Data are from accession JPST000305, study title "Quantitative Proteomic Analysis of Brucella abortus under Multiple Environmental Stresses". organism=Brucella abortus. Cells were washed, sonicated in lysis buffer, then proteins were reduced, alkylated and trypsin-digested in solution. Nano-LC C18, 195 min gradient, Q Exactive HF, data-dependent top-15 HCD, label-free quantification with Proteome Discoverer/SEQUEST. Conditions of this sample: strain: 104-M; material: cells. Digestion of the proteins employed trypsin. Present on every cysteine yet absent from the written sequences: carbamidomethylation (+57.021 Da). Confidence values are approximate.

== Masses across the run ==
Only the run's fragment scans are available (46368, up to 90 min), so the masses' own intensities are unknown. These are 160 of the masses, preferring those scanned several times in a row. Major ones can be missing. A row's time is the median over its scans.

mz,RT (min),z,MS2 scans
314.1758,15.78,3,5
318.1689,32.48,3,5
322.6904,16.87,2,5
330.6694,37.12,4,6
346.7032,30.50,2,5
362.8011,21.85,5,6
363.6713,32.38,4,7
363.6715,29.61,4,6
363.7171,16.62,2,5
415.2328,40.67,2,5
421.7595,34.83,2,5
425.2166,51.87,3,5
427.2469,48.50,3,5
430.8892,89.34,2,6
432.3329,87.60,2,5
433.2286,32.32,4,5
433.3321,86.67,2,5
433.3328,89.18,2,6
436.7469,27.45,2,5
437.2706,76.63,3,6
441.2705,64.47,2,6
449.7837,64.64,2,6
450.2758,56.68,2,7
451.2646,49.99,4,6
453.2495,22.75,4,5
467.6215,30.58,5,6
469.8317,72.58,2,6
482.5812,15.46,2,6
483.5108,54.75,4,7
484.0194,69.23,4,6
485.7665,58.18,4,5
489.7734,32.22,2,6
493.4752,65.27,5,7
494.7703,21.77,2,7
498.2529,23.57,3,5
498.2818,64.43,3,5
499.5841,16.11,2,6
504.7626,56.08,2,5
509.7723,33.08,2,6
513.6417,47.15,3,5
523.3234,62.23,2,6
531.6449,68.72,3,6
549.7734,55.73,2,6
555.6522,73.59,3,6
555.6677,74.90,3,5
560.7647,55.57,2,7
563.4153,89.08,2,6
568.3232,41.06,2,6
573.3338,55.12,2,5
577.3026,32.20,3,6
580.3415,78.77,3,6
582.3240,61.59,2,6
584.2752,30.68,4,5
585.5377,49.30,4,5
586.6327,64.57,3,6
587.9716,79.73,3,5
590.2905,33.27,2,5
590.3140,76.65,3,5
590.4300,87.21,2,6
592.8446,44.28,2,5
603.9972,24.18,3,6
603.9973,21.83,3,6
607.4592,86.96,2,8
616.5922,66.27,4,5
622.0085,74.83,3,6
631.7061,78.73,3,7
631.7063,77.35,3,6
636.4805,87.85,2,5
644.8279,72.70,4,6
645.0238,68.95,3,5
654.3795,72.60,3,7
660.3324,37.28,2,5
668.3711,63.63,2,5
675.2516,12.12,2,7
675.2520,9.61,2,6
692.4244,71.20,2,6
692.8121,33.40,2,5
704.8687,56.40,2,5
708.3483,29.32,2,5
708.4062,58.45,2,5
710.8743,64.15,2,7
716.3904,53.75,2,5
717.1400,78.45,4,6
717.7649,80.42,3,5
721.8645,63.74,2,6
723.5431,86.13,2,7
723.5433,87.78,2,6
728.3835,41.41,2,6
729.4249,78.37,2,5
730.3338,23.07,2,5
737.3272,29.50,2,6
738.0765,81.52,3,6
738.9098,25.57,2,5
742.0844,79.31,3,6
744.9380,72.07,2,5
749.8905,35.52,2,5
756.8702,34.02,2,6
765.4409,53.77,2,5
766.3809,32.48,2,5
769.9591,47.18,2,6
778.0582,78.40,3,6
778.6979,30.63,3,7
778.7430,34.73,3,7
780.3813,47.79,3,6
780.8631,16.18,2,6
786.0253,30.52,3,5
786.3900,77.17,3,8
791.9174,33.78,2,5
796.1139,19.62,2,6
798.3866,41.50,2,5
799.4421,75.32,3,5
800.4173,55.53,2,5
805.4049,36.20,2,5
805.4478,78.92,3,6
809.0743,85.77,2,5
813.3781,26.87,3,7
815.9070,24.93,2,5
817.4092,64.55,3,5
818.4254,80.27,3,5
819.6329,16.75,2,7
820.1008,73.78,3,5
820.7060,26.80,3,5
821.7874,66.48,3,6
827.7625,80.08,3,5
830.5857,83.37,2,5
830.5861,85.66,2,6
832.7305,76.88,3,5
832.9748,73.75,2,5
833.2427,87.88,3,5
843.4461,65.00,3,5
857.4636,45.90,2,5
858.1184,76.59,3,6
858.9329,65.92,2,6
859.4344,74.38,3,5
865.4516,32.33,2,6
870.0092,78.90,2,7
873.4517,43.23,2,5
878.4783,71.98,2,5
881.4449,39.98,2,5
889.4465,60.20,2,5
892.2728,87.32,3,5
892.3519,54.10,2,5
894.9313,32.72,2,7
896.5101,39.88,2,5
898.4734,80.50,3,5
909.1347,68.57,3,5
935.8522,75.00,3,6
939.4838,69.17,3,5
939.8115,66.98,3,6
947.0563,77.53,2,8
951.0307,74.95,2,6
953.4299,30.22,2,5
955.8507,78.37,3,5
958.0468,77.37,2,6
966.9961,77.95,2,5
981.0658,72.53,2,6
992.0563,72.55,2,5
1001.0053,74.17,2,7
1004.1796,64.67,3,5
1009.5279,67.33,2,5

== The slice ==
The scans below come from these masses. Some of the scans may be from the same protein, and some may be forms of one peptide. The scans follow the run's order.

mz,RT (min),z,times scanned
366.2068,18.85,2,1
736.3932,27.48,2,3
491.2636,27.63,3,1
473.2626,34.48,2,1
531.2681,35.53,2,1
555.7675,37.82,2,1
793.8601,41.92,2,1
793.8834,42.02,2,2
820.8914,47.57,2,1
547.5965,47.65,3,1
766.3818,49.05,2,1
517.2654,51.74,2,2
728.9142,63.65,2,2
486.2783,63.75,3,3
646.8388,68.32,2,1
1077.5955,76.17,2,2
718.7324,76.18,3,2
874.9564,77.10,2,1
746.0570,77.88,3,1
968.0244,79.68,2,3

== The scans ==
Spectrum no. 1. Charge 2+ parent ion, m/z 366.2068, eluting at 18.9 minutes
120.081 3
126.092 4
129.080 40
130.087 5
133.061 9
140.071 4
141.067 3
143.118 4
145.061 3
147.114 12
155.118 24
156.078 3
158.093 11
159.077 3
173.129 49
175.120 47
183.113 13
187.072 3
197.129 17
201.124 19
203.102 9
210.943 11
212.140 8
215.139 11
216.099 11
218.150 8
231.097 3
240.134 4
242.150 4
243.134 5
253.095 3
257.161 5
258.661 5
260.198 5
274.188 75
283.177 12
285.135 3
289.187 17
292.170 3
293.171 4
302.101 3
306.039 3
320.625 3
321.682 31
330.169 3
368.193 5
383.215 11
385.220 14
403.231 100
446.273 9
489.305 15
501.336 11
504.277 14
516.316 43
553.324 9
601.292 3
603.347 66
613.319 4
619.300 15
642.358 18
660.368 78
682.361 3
Possible peptides:
* AGSLEVR | very likely, 90%
Annotated peaks: 145.061 [internal GS]; 158.093 [y1-17]; 173.129 [internal SL-28]; 175.120 [y1]; 183.113 [internal SL-18]; 201.124 [internal SL]; 215.139 [internal LE-28]; 216.099 [b3]; 243.134 [internal LE]; 257.161 [y2-17]; 258.661 [y4^2]; 274.188 [y2]; 293.171 [y5-18^2]; 321.682 [y6-18^2]; 330.169 [internal SLE]; 385.220 [y3-18]; 403.231 [y3]; 516.316 [y4]; 603.347 [y5]; 642.358 [y6-18]; 660.368 [y6]

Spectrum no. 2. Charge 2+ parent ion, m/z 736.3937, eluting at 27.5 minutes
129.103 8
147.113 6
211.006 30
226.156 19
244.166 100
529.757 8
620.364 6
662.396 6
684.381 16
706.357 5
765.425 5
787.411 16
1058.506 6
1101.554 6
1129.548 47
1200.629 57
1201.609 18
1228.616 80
Possible peptides:
* ITVDRDESAAAVPK | very likely, 90%
From: 4-hydroxy-3-methylbut-2-en-1-yl diphosphate synthase (flavodoxin) (ispG, Q57BA5)
Annotated peaks: 129.103 [y1-18]; 147.113 [y1]; 226.156 [y2-18]; 244.166 [y2]; 529.757 [b10^2]; 1058.506 [b10]; 1101.554 [a11]; 1129.548 [b11]; 1228.616 [b12]

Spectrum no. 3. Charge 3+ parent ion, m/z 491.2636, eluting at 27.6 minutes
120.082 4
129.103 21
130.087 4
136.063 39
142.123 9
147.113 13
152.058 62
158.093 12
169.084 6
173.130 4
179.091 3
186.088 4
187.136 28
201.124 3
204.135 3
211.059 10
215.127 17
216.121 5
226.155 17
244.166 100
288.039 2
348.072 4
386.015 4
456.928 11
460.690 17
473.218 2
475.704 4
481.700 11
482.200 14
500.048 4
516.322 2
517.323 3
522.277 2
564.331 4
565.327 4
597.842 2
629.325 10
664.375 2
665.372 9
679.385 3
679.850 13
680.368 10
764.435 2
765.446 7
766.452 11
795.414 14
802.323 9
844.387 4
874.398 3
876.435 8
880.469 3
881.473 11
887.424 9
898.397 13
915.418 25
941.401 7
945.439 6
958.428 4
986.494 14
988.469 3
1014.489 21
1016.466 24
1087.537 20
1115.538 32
Possible peptides:
* ITVDRDESAAAVPK | very likely, 90%
From: 4-hydroxy-3-methylbut-2-en-1-yl diphosphate synthase (flavodoxin) (ispG, Q57BA5)
Annotated peaks: 129.103 [y1-18]; 130.087 [y1-17]; 147.113 [y1]; 226.155 [y2-18]; 244.166 [y2]; 522.277 [y10^2]; 629.325 [y12^2]; 679.850 [y13^2]

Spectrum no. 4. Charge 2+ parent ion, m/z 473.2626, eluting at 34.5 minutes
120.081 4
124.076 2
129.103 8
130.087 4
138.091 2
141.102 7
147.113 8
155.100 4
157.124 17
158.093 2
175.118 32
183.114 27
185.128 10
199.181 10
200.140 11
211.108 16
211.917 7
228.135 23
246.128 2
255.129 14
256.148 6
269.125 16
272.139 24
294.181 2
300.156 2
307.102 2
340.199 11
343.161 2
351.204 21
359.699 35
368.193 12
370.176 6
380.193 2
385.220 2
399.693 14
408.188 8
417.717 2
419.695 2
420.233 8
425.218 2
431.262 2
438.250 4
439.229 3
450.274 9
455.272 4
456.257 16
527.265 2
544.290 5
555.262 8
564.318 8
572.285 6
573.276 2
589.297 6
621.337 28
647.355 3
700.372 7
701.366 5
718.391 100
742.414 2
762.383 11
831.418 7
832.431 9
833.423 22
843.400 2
Possible peptides:
* INPGNVGFK | near certain, 99%
From: 4-hydroxy-3-methylbut-2-en-1-yl diphosphate synthase (flavodoxin) (ispG, Q57BA5)
Annotated peaks: 120.081 [imm(F)]; 129.103 [y1-18]; 130.087 [y1-17]; 147.113 [y1]; 200.140 [a2]; 211.108 [b2-17]; 228.135 [b2]; 269.125 [internal NPG]; 294.181 [y2]; 351.204 [y3]; 359.699 [y7^2]; 368.193 [internal PGNV]; 425.218 [internal PGNVG]; 450.274 [y4]; 564.318 [y5]; 572.285 [internal PGNVGF]; 621.337 [y6]; 701.366 [y7-17]; 718.391 [y7]; 832.431 [y8]
Probable second peptide in the scan: IADNICIK, charge 2, m/z 473.76; its peaks: 185.128 [b2]; 300.156 [b3]; 647.355 [y5]; 762.383 [y6]; 833.423 [y7]

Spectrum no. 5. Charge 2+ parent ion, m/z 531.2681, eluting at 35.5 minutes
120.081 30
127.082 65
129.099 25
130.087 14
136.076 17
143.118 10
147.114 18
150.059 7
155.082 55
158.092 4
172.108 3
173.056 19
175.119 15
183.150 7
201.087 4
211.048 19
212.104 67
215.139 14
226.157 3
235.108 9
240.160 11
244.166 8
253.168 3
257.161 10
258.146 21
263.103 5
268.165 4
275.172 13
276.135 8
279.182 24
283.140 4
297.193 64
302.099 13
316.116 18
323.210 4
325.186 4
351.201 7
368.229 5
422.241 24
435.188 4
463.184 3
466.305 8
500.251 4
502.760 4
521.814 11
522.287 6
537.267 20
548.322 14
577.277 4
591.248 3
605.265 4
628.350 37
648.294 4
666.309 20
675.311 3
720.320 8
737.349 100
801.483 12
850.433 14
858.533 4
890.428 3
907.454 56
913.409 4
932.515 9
Possible peptides:
* GPGIAEDFQK | near certain, 99%
From: 4-hydroxy-3-methylbut-2-en-1-yl diphosphate synthase (flavodoxin) (ispG, Q57BA5)
Annotated peaks: 120.081 [imm(F)]; 130.087 [y1-17]; 147.114 [y1]; 155.082 [b2]; 201.087 [internal AE]; 212.104 [b3]; 235.108 [internal DF-28]; 257.161 [y2-18]; 258.146 [y2-17]; 263.103 [internal DF]; 268.165 [internal PGI]; 275.172 [y2]; 276.135 [internal FQ]; 297.193 [a4]; 316.116 [internal AED]; 325.186 [b4]; 422.241 [y3]; 463.184 [internal AEDF]; 502.760 [y9^2]; 537.267 [y4]; 648.294 [y5-18]; 666.309 [y5]; 720.320 [y6-17]; 737.349 [y6]; 850.433 [y7]; 890.428 [y8-17]; 907.454 [y8]

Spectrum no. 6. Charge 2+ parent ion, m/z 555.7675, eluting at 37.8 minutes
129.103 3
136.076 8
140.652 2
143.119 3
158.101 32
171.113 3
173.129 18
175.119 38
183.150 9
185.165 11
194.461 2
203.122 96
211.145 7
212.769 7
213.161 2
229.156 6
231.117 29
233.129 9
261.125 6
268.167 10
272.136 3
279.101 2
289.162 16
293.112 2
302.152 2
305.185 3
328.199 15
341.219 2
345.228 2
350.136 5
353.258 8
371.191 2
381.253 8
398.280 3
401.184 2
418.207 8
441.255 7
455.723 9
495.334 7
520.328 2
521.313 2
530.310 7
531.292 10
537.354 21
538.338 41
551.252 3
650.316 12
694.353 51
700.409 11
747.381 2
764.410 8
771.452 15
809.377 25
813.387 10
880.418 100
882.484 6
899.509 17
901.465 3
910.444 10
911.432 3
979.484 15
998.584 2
Possible peptides:
* MVADYIENR | near certain, 99%
From: 4-hydroxy-3-methylbut-2-en-1-yl diphosphate synthase (flavodoxin) (ispG, Q57BA5)
Annotated peaks: 136.076 [imm(Y)]; 143.119 [internal VA-28]; 171.113 [internal VA]; 175.119 [y1]; 203.122 [a2]; 231.117 [b2]; 272.136 [y2-17]; 289.162 [y2]; 302.152 [b3]; 350.136 [internal ADY]; 401.184 [y3-17]; 418.207 [y3]; 531.292 [y4]; 694.353 [y5]; 809.377 [y6]; 880.418 [y7]; 979.484 [y8]
Probable second peptide in the scan: TVPYVMDGTK, charge 2, m/z 555.78; its peaks: 305.185 [y3]; 551.252 [y5]; 650.316 [y6]; 813.387 [y7]

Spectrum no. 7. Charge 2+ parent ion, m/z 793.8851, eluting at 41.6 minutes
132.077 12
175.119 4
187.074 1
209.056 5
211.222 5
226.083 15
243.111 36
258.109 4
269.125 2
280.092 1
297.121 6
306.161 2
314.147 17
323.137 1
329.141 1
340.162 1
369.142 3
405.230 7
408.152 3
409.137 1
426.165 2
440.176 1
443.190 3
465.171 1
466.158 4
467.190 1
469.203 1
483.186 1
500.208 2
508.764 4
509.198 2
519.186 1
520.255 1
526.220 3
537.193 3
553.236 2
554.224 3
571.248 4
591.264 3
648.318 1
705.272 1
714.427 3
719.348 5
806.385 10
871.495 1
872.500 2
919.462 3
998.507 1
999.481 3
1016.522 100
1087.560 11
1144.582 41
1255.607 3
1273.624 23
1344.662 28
Possible peptides:
* NQAEGAPLSAQDVMR | near certain, 99%
From: 4-hydroxy-3-methylbut-2-en-1-yl diphosphate synthase (flavodoxin) (ispG, Q57BA5)
Annotated peaks: 175.119 [y1]; 187.074 [internal EG]; 226.083 [b2-17]; 243.111 [b2]; 258.109 [internal AEG]; 297.121 [b3-17]; 306.161 [y2]; 314.147 [b3]; 405.230 [y3]; 426.165 [b4-17]; 443.190 [b4]; 483.186 [b5-17]; 500.208 [b5]; 508.764 [y9^2]; 520.255 [y4]; 553.236 [b6-18]; 554.224 [b6-17]; 571.248 [b6]; 648.318 [y5]; 719.348 [y6]; 806.385 [y7]; 919.462 [y8]; 998.507 [y9-18]; 1016.522 [y9]; 1087.560 [y10]; 1144.582 [y11]; 1255.607 [y12-18]; 1273.624 [y12]; 1344.662 [y13]

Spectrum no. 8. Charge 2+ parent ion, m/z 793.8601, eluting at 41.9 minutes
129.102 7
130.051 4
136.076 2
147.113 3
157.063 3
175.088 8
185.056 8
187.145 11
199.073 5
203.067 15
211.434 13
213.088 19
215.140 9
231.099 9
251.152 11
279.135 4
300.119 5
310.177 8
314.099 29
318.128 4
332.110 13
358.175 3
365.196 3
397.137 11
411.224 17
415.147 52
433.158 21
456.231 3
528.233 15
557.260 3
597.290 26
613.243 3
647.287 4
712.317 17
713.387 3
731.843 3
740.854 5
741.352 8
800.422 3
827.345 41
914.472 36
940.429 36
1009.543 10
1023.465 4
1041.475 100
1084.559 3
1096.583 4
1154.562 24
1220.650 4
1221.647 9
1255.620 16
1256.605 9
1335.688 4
Possible peptides:
* DSETITLDDGETYK | near certain, 99%
From: DUF1344 domain-containing protein (BruAb1_0449, Q57ET9)
Annotated peaks: 129.102 [y1-18]; 136.076 [imm(Y)]; 147.113 [y1]; 185.056 [b2-18]; 187.145 [internal TI-28]; 203.067 [b2]; 213.088 [internal ET-18]; 215.140 [internal TI]; 231.099 [internal ET]; 300.119 [internal SET-18]; 310.177 [y2]; 314.099 [b3-18]; 318.128 [internal SET]; 332.110 [b3]; 411.224 [y3]; 415.147 [b4-18]; 433.158 [b4]; 528.233 [b5-18]; 597.290 [y5]; 647.287 [b6]; 712.317 [y6]; 827.345 [y7]; 940.429 [y8]; 1023.465 [y9-18]; 1041.475 [y9]; 1154.562 [y10]; 1255.620 [y11]

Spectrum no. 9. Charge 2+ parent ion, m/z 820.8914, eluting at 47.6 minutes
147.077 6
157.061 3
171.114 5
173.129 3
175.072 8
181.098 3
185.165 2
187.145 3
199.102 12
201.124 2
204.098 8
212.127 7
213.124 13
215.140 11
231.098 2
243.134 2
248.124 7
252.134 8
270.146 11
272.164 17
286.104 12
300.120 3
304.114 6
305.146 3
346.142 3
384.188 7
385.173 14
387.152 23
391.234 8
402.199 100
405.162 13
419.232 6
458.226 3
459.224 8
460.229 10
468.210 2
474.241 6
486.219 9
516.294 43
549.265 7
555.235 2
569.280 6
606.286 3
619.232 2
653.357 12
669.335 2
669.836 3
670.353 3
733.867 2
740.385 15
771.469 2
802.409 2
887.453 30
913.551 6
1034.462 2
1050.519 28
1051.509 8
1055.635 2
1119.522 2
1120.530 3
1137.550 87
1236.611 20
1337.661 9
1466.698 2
Possible peptides:
* SSETVSYFSHPFPR | near certain, 99%
From: 4-hydroxy-3-methylbut-2-en-1-yl diphosphate synthase (flavodoxin) (ispG, Q57BA5)
Annotated peaks: 147.077 [a2]; 157.061 [b2-18]; 173.129 [internal TV-28]; 175.072 [b2]; 201.124 [internal TV]; 231.098 [internal ET]; 286.104 [b3-18]; 304.114 [b3]; 387.152 [b4-18]; 405.162 [b4]; 486.219 [b5-18]; 516.294 [y4]; 569.280 [y9^2]; 653.357 [y5]; 669.335 [y11^2]; 669.836 [y11^2 M+1]; 733.867 [y12^2]; 740.385 [y6]; 887.453 [y7]; 1050.519 [y8]; 1119.522 [y9-18]; 1120.530 [y9-17]; 1137.550 [y9]; 1236.611 [y10]; 1337.661 [y11]; 1466.698 [y12]

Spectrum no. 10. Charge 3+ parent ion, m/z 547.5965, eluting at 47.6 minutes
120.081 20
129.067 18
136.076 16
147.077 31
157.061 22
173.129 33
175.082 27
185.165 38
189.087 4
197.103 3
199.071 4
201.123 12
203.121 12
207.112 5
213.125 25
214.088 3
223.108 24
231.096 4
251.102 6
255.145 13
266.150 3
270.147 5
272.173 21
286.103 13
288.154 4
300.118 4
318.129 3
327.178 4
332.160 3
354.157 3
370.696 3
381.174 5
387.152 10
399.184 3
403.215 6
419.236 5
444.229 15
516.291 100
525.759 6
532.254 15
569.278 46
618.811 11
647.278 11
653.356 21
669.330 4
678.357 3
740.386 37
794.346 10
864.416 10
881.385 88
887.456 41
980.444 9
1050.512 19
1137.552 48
The same neutral mass as scan 9, in a different charge state and at about the same time. The peaks in common include that scan's y4, y5, y6, y7, y8, y9, y9^2 and y11^2.
Possible peptides:
* SSETVSYFSHPFPR | near certain, 99%
From: 4-hydroxy-3-methylbut-2-en-1-yl diphosphate synthase (flavodoxin) (ispG, Q57BA5)
Annotated peaks: 120.081 [imm(F)]; 136.076 [imm(Y)]; 147.077 [a2]; 157.061 [b2-18]; 173.129 [internal TV-28]; 201.123 [internal TV]; 223.108 [internal SY-28]; 231.096 [internal ET]; 251.102 [internal SY]; 255.145 [y2-17]; 270.147 [internal TVS-18]; 272.173 [y2]; 286.103 [b3-18]; 288.154 [internal TVS]; 300.118 [internal SET-18]; 318.129 [internal SET]; 327.178 [y5^2]; 370.696 [y6^2]; 387.152 [b4-18]; 419.236 [y3]; 444.229 [y7^2]; 516.291 [y4]; 525.759 [y8^2]; 569.278 [y9^2]; 618.811 [y10^2]; 653.356 [y5]; 669.330 [y11^2]; 740.386 [y6]; 887.456 [y7]; 1050.512 [y8]; 1137.552 [y9]

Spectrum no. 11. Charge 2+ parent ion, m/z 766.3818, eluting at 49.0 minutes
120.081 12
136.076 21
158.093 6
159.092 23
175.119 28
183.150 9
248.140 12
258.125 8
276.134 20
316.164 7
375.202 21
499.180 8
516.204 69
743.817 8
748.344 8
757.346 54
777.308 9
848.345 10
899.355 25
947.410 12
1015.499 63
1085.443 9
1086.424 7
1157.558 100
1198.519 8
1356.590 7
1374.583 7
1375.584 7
Possible peptides:
* QFVPIVAACPGCGR | very likely, 90%
From: 4-hydroxy-3-methylbut-2-en-1-yl diphosphate synthase (flavodoxin) (ispG, Q57BA5)
Annotated peaks: 120.081 [imm(F)]; 158.093 [y1-17]; 175.119 [y1]; 248.140 [a2]; 258.125 [b2-18]; 276.134 [b2]; 375.202 [b3]; 777.308 [y7]; 848.345 [y8]; 947.410 [y9]; 1157.558 [y11]
Probable second peptide in the scan: RDEDGYYWITGR, charge 2, m/z 765.86; its peaks: 516.204 [b4]; 899.355 [b7]; 1015.499 [y8]; 1198.519 [b9]; 1356.590 [b11]

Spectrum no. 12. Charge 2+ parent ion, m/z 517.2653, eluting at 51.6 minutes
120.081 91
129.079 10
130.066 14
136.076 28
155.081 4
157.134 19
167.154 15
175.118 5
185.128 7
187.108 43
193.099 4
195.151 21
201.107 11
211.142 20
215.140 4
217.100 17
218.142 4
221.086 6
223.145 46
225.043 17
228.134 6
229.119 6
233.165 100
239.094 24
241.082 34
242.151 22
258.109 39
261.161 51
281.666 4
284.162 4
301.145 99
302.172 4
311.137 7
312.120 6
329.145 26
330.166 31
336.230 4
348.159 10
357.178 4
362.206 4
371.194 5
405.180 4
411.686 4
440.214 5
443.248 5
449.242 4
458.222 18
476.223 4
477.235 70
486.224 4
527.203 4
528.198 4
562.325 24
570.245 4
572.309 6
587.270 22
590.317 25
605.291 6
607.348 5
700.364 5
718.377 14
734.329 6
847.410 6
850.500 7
Possible peptides:
* FITDIQEAP | near certain, 99%
From: DUF1344 domain-containing protein (BruAb1_0449, Q57ET9)
Annotated peaks: 120.081 [imm(F)]; 187.108 [y2]; 233.165 [a2]; 261.161 [b2]; 311.137 [internal QEA-18]; 329.145 [internal QEA]; 330.166 [internal ITD]; 357.178 [internal DIQ]; 362.206 [b3]; 371.194 [internal IQE]; 443.248 [internal ITDI]; 449.242 [a4]; 458.222 [internal TDIQ]; 477.235 [b4]; 562.325 [a5]; 572.309 [b5-18]; 590.317 [b5]; 700.364 [b6-18]; 718.377 [b6]; 847.410 [b7]

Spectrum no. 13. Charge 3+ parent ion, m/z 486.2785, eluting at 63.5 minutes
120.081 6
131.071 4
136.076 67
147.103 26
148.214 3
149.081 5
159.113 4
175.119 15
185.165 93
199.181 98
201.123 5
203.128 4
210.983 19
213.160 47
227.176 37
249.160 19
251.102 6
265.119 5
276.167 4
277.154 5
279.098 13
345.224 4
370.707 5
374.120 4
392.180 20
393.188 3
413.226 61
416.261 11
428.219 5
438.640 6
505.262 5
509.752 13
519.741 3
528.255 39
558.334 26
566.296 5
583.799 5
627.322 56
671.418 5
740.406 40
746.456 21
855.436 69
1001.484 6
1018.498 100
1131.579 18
Possible peptides:
* VLIIYDIVDHTR | near certain, 99%
From: DUF1344 domain-containing protein (BruAb1_0449, Q57ET9)
Annotated peaks: 136.076 [imm(Y)]; 175.119 [y1]; 185.165 [a2]; 199.181 [internal LI-28]; 213.160 [b2]; 227.176 [internal LI]; 249.160 [internal IY-28]; 251.102 [internal YD-28]; 276.167 [y2]; 277.154 [internal IY]; 279.098 [internal YD]; 370.707 [y6^2]; 392.180 [internal IYD]; 413.226 [y3]; 428.219 [y7^2]; 509.752 [y8^2]; 528.255 [y4]; 566.296 [y9^2]; 627.322 [y5]; 740.406 [y6]; 855.436 [y7]; 1018.498 [y8]; 1131.579 [y9]
Probable second peptide in the scan: TEEELSVLAAAVAR, charge 3, m/z 486.93; its peaks: 345.224 [y3]; 416.261 [y4]; 558.334 [y6]; 671.418 [y7]

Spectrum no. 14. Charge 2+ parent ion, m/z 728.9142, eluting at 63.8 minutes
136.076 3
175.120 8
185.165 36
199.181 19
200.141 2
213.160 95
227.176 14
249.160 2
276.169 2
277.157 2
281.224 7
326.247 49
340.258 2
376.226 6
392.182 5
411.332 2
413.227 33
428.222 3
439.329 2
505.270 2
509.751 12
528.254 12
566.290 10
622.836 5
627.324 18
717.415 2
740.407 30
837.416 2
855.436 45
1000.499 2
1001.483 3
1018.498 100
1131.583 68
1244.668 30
The same neutral mass as scan 13, at another charge and at about the same time. The peaks in common include scan 13's y5, y6, y7, y7^2, y8, y8^2, y9 and y9^2.
Possible peptides:
* VLIIYDIVDHTR | near certain, 99%
From: DUF1344 domain-containing protein (BruAb1_0449, Q57ET9)
Annotated peaks: 136.076 [imm(Y)]; 175.120 [y1]; 185.165 [a2]; 199.181 [internal LI-28]; 213.160 [b2]; 227.176 [internal LI]; 249.160 [internal IY-28]; 276.169 [y2]; 277.157 [internal IY]; 326.247 [b3]; 340.258 [internal LII]; 392.182 [internal IYD]; 411.332 [a4]; 413.227 [y3]; 428.222 [y7^2]; 439.329 [b4]; 505.270 [internal IIYD]; 509.751 [y8^2]; 528.254 [y4]; 566.290 [y9^2]; 622.836 [y10^2]; 627.324 [y5]; 717.415 [b6]; 740.407 [y6]; 837.416 [y7-18]; 855.436 [y7]; 1018.498 [y8]; 1131.583 [y9]; 1244.668 [y10]

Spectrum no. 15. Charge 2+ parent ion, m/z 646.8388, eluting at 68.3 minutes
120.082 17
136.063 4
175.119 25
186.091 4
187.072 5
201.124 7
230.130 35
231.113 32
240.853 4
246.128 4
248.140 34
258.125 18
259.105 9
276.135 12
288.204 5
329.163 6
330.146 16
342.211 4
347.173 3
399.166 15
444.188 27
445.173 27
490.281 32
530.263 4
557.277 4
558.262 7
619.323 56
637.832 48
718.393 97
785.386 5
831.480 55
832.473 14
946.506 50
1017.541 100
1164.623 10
Possible peptides:
* QFADIVEMAIR | near certain, 99%
From: 4-hydroxy-3-methylbut-2-en-1-yl diphosphate synthase (flavodoxin) (ispG, Q57BA5)
Annotated peaks: 120.082 [imm(F)]; 175.119 [y1]; 187.072 [internal AD]; 248.140 [a2]; 258.125 [b2-18]; 259.105 [b2-17]; 276.135 [b2]; 288.204 [y2]; 329.163 [b3-18]; 330.146 [b3-17]; 342.211 [y3-17]; 347.173 [b3]; 444.188 [b4-18]; 445.173 [b4-17]; 490.281 [y4]; 557.277 [b5-18]; 558.262 [b5-17]; 619.323 [y5]; 637.832 [precursor-18^2]; 718.393 [y6]; 785.386 [b7-18]; 831.480 [y7]; 946.506 [y8]; 1017.541 [y9]

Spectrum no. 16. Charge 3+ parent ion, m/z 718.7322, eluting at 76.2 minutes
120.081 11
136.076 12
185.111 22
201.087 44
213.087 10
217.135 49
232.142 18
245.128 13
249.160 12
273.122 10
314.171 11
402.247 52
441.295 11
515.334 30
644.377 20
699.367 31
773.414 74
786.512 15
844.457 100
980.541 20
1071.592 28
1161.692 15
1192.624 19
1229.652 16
Possible peptides:
* EAIVQSALISANLAEEIGLGR | near certain, 99%
From: 4-hydroxy-3-methylbut-2-en-1-yl diphosphate synthase (flavodoxin) (ispG, Q57BA5)
Annotated peaks: 201.087 [b2]; 232.142 [y2]; 273.122 [internal SAN]; 314.171 [b3]; 402.247 [y4]; 515.334 [y5]; 644.377 [y6]; 699.367 [b7]; 773.414 [y7]; 844.457 [y8]; 1071.592 [y10]; 1229.652 [y12]

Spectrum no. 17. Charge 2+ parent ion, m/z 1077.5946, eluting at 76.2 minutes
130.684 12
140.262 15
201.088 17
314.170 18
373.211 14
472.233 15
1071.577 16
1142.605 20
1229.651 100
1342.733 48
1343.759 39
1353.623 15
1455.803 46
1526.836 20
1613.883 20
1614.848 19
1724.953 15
The same neutral mass as scan 16, at another charge and at about the same time. Shared peaks include that scan's b2, b3, y10 and y12.
Possible peptides:
* EAIVQSALISANLAEEIGLGR | very likely, 90%
From: 4-hydroxy-3-methylbut-2-en-1-yl diphosphate synthase (flavodoxin) (ispG, Q57BA5)
Annotated peaks: 201.088 [b2]; 314.170 [b3]; 1071.577 [y10]; 1142.605 [y11]; 1229.651 [y12]; 1342.733 [y13]; 1455.803 [y14]; 1526.836 [y15]; 1613.883 [y16]

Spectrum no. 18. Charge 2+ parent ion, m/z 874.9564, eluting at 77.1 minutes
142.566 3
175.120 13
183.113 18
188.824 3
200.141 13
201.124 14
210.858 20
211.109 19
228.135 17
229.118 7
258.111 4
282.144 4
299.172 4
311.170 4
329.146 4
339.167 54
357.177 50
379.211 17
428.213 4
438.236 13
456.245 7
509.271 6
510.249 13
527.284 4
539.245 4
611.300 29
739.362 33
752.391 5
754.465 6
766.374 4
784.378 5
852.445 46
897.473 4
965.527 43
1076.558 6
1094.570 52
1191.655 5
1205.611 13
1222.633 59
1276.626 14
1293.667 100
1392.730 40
Possible peptides:
* EVQVAQELLQTMGFR | near certain, 99%
From: 4-hydroxy-3-methylbut-2-en-1-yl diphosphate synthase (flavodoxin) (ispG, Q57BA5)
Annotated peaks: 175.120 [y1]; 200.141 [internal VQ-28]; 201.124 [a2]; 211.109 [b2-18]; 228.135 [internal VQ]; 229.118 [b2]; 258.111 [internal QE]; 299.172 [internal QVA]; 329.146 [internal AQE]; 339.167 [b3-18]; 357.177 [b3]; 379.211 [y3]; 428.213 [internal VAQE]; 438.236 [b4-18]; 456.245 [b4]; 509.271 [b5-18]; 510.249 [y4]; 527.284 [b5]; 611.300 [y5]; 739.362 [y6]; 752.391 [y13-17^2]; 766.374 [b7-18]; 784.378 [b7]; 852.445 [y7]; 897.473 [b8]; 965.527 [y8]; 1076.558 [y9-18]; 1094.570 [y9]; 1205.611 [y10-17]; 1222.633 [y10]; 1276.626 [y11-17]; 1293.667 [y11]; 1392.730 [y12]

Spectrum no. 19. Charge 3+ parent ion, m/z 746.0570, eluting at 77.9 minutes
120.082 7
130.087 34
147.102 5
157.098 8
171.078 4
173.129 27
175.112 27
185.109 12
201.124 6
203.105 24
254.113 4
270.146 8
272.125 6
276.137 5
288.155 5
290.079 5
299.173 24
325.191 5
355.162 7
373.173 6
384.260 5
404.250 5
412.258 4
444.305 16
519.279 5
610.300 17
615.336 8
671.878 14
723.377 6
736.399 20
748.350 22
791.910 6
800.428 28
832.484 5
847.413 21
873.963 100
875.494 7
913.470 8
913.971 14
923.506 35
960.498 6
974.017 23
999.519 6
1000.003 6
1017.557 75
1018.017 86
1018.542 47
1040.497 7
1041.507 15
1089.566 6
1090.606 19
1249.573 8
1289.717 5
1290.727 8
Possible peptides:
* TTSTVFQELAQTIQEDIRR | near certain, 99%
From: 4-hydroxy-3-methylbut-2-en-1-yl diphosphate synthase (flavodoxin) (ispG, Q57BA5)
Annotated peaks: 120.082 [imm(F)]; 203.105 [b2]; 270.146 [internal STV-18]; 272.125 [b3-18]; 288.155 [internal STV]; 373.173 [b4-18]; 444.305 [y3]; 615.336 [y10^2]; 671.878 [y11^2]; 736.399 [y12^2]; 748.350 [b7-17]; 791.910 [y13-17^2]; 800.428 [y13^2]; 873.963 [y14^2]; 923.506 [y15^2]; 974.017 [y16^2]

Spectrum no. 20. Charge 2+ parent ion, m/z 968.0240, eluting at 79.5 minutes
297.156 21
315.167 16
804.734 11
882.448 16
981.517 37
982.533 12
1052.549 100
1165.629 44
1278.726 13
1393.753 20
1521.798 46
Possible peptides:
* VSQVQDLIAVYTMLAQR | near certain, 99%
From: 4-hydroxy-3-methylbut-2-en-1-yl diphosphate synthase (flavodoxin) (ispG, Q57BA5)
Annotated peaks: 297.156 [b3-18]; 315.167 [b3]; 882.448 [y7]; 981.517 [y8]; 1052.549 [y9]; 1165.629 [y10]; 1278.726 [y11]; 1393.753 [y12]; 1521.798 [y13]

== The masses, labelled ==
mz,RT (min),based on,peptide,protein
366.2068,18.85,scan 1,AGSLEVR,-
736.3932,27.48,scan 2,ITVDRDESAAAVPK,ispG
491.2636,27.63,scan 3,ITVDRDESAAAVPK,ispG
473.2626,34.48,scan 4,INPGNVGFK,ispG
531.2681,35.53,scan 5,GPGIAEDFQK,ispG
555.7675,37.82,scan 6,MVADYIENR,ispG
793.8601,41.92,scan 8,DSETITLDDGETYK,DUF1344 domain-containing protein (Q57ET9)
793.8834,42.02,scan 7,NQAEGAPLSAQDVMR,ispG
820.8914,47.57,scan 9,SSETVSYFSHPFPR,ispG
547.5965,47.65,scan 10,SSETVSYFSHPFPR,ispG
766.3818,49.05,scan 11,QFVPIVAACPGCGR,ispG
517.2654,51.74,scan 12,FITDIQEAP,DUF1344 domain-containing protein (Q57ET9)
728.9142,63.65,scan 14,VLIIYDIVDHTR,DUF1344 domain-containing protein (Q57ET9)
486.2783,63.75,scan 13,VLIIYDIVDHTR,DUF1344 domain-containing protein (Q57ET9)
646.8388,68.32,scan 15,QFADIVEMAIR,ispG
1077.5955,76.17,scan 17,EAIVQSALISANLAEEIGLGR,ispG
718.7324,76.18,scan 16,EAIVQSALISANLAEEIGLGR,ispG
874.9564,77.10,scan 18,EVQVAQELLQTMGFR,ispG
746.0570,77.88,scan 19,TTSTVFQELAQTIQEDIRR,ispG
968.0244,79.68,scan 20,VSQVQDLIAVYTMLAQR,ispG

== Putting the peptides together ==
- Scans 2, 3, 4, 5, 6, 7, 9, 10, 11, 15, 16, 17, 18, 19 and 20: 12 peptides of 4-hydroxy-3-methylbut-2-en-1-yl diphosphate synthase (flavodoxin) (ispG, Q57BA5). These scans cover residues 2-15, 67-80, 121-129, 135-145, 171-206, 215-231, 284-331 and 393-411 of its 420 residues.
- Scans 8, 12, 13 and 14: 3 peptides of DUF1344 domain-containing protein (BruAb1_0449, Q57ET9). These scans cover residues 34-47 and 63-83 of its 83 residues.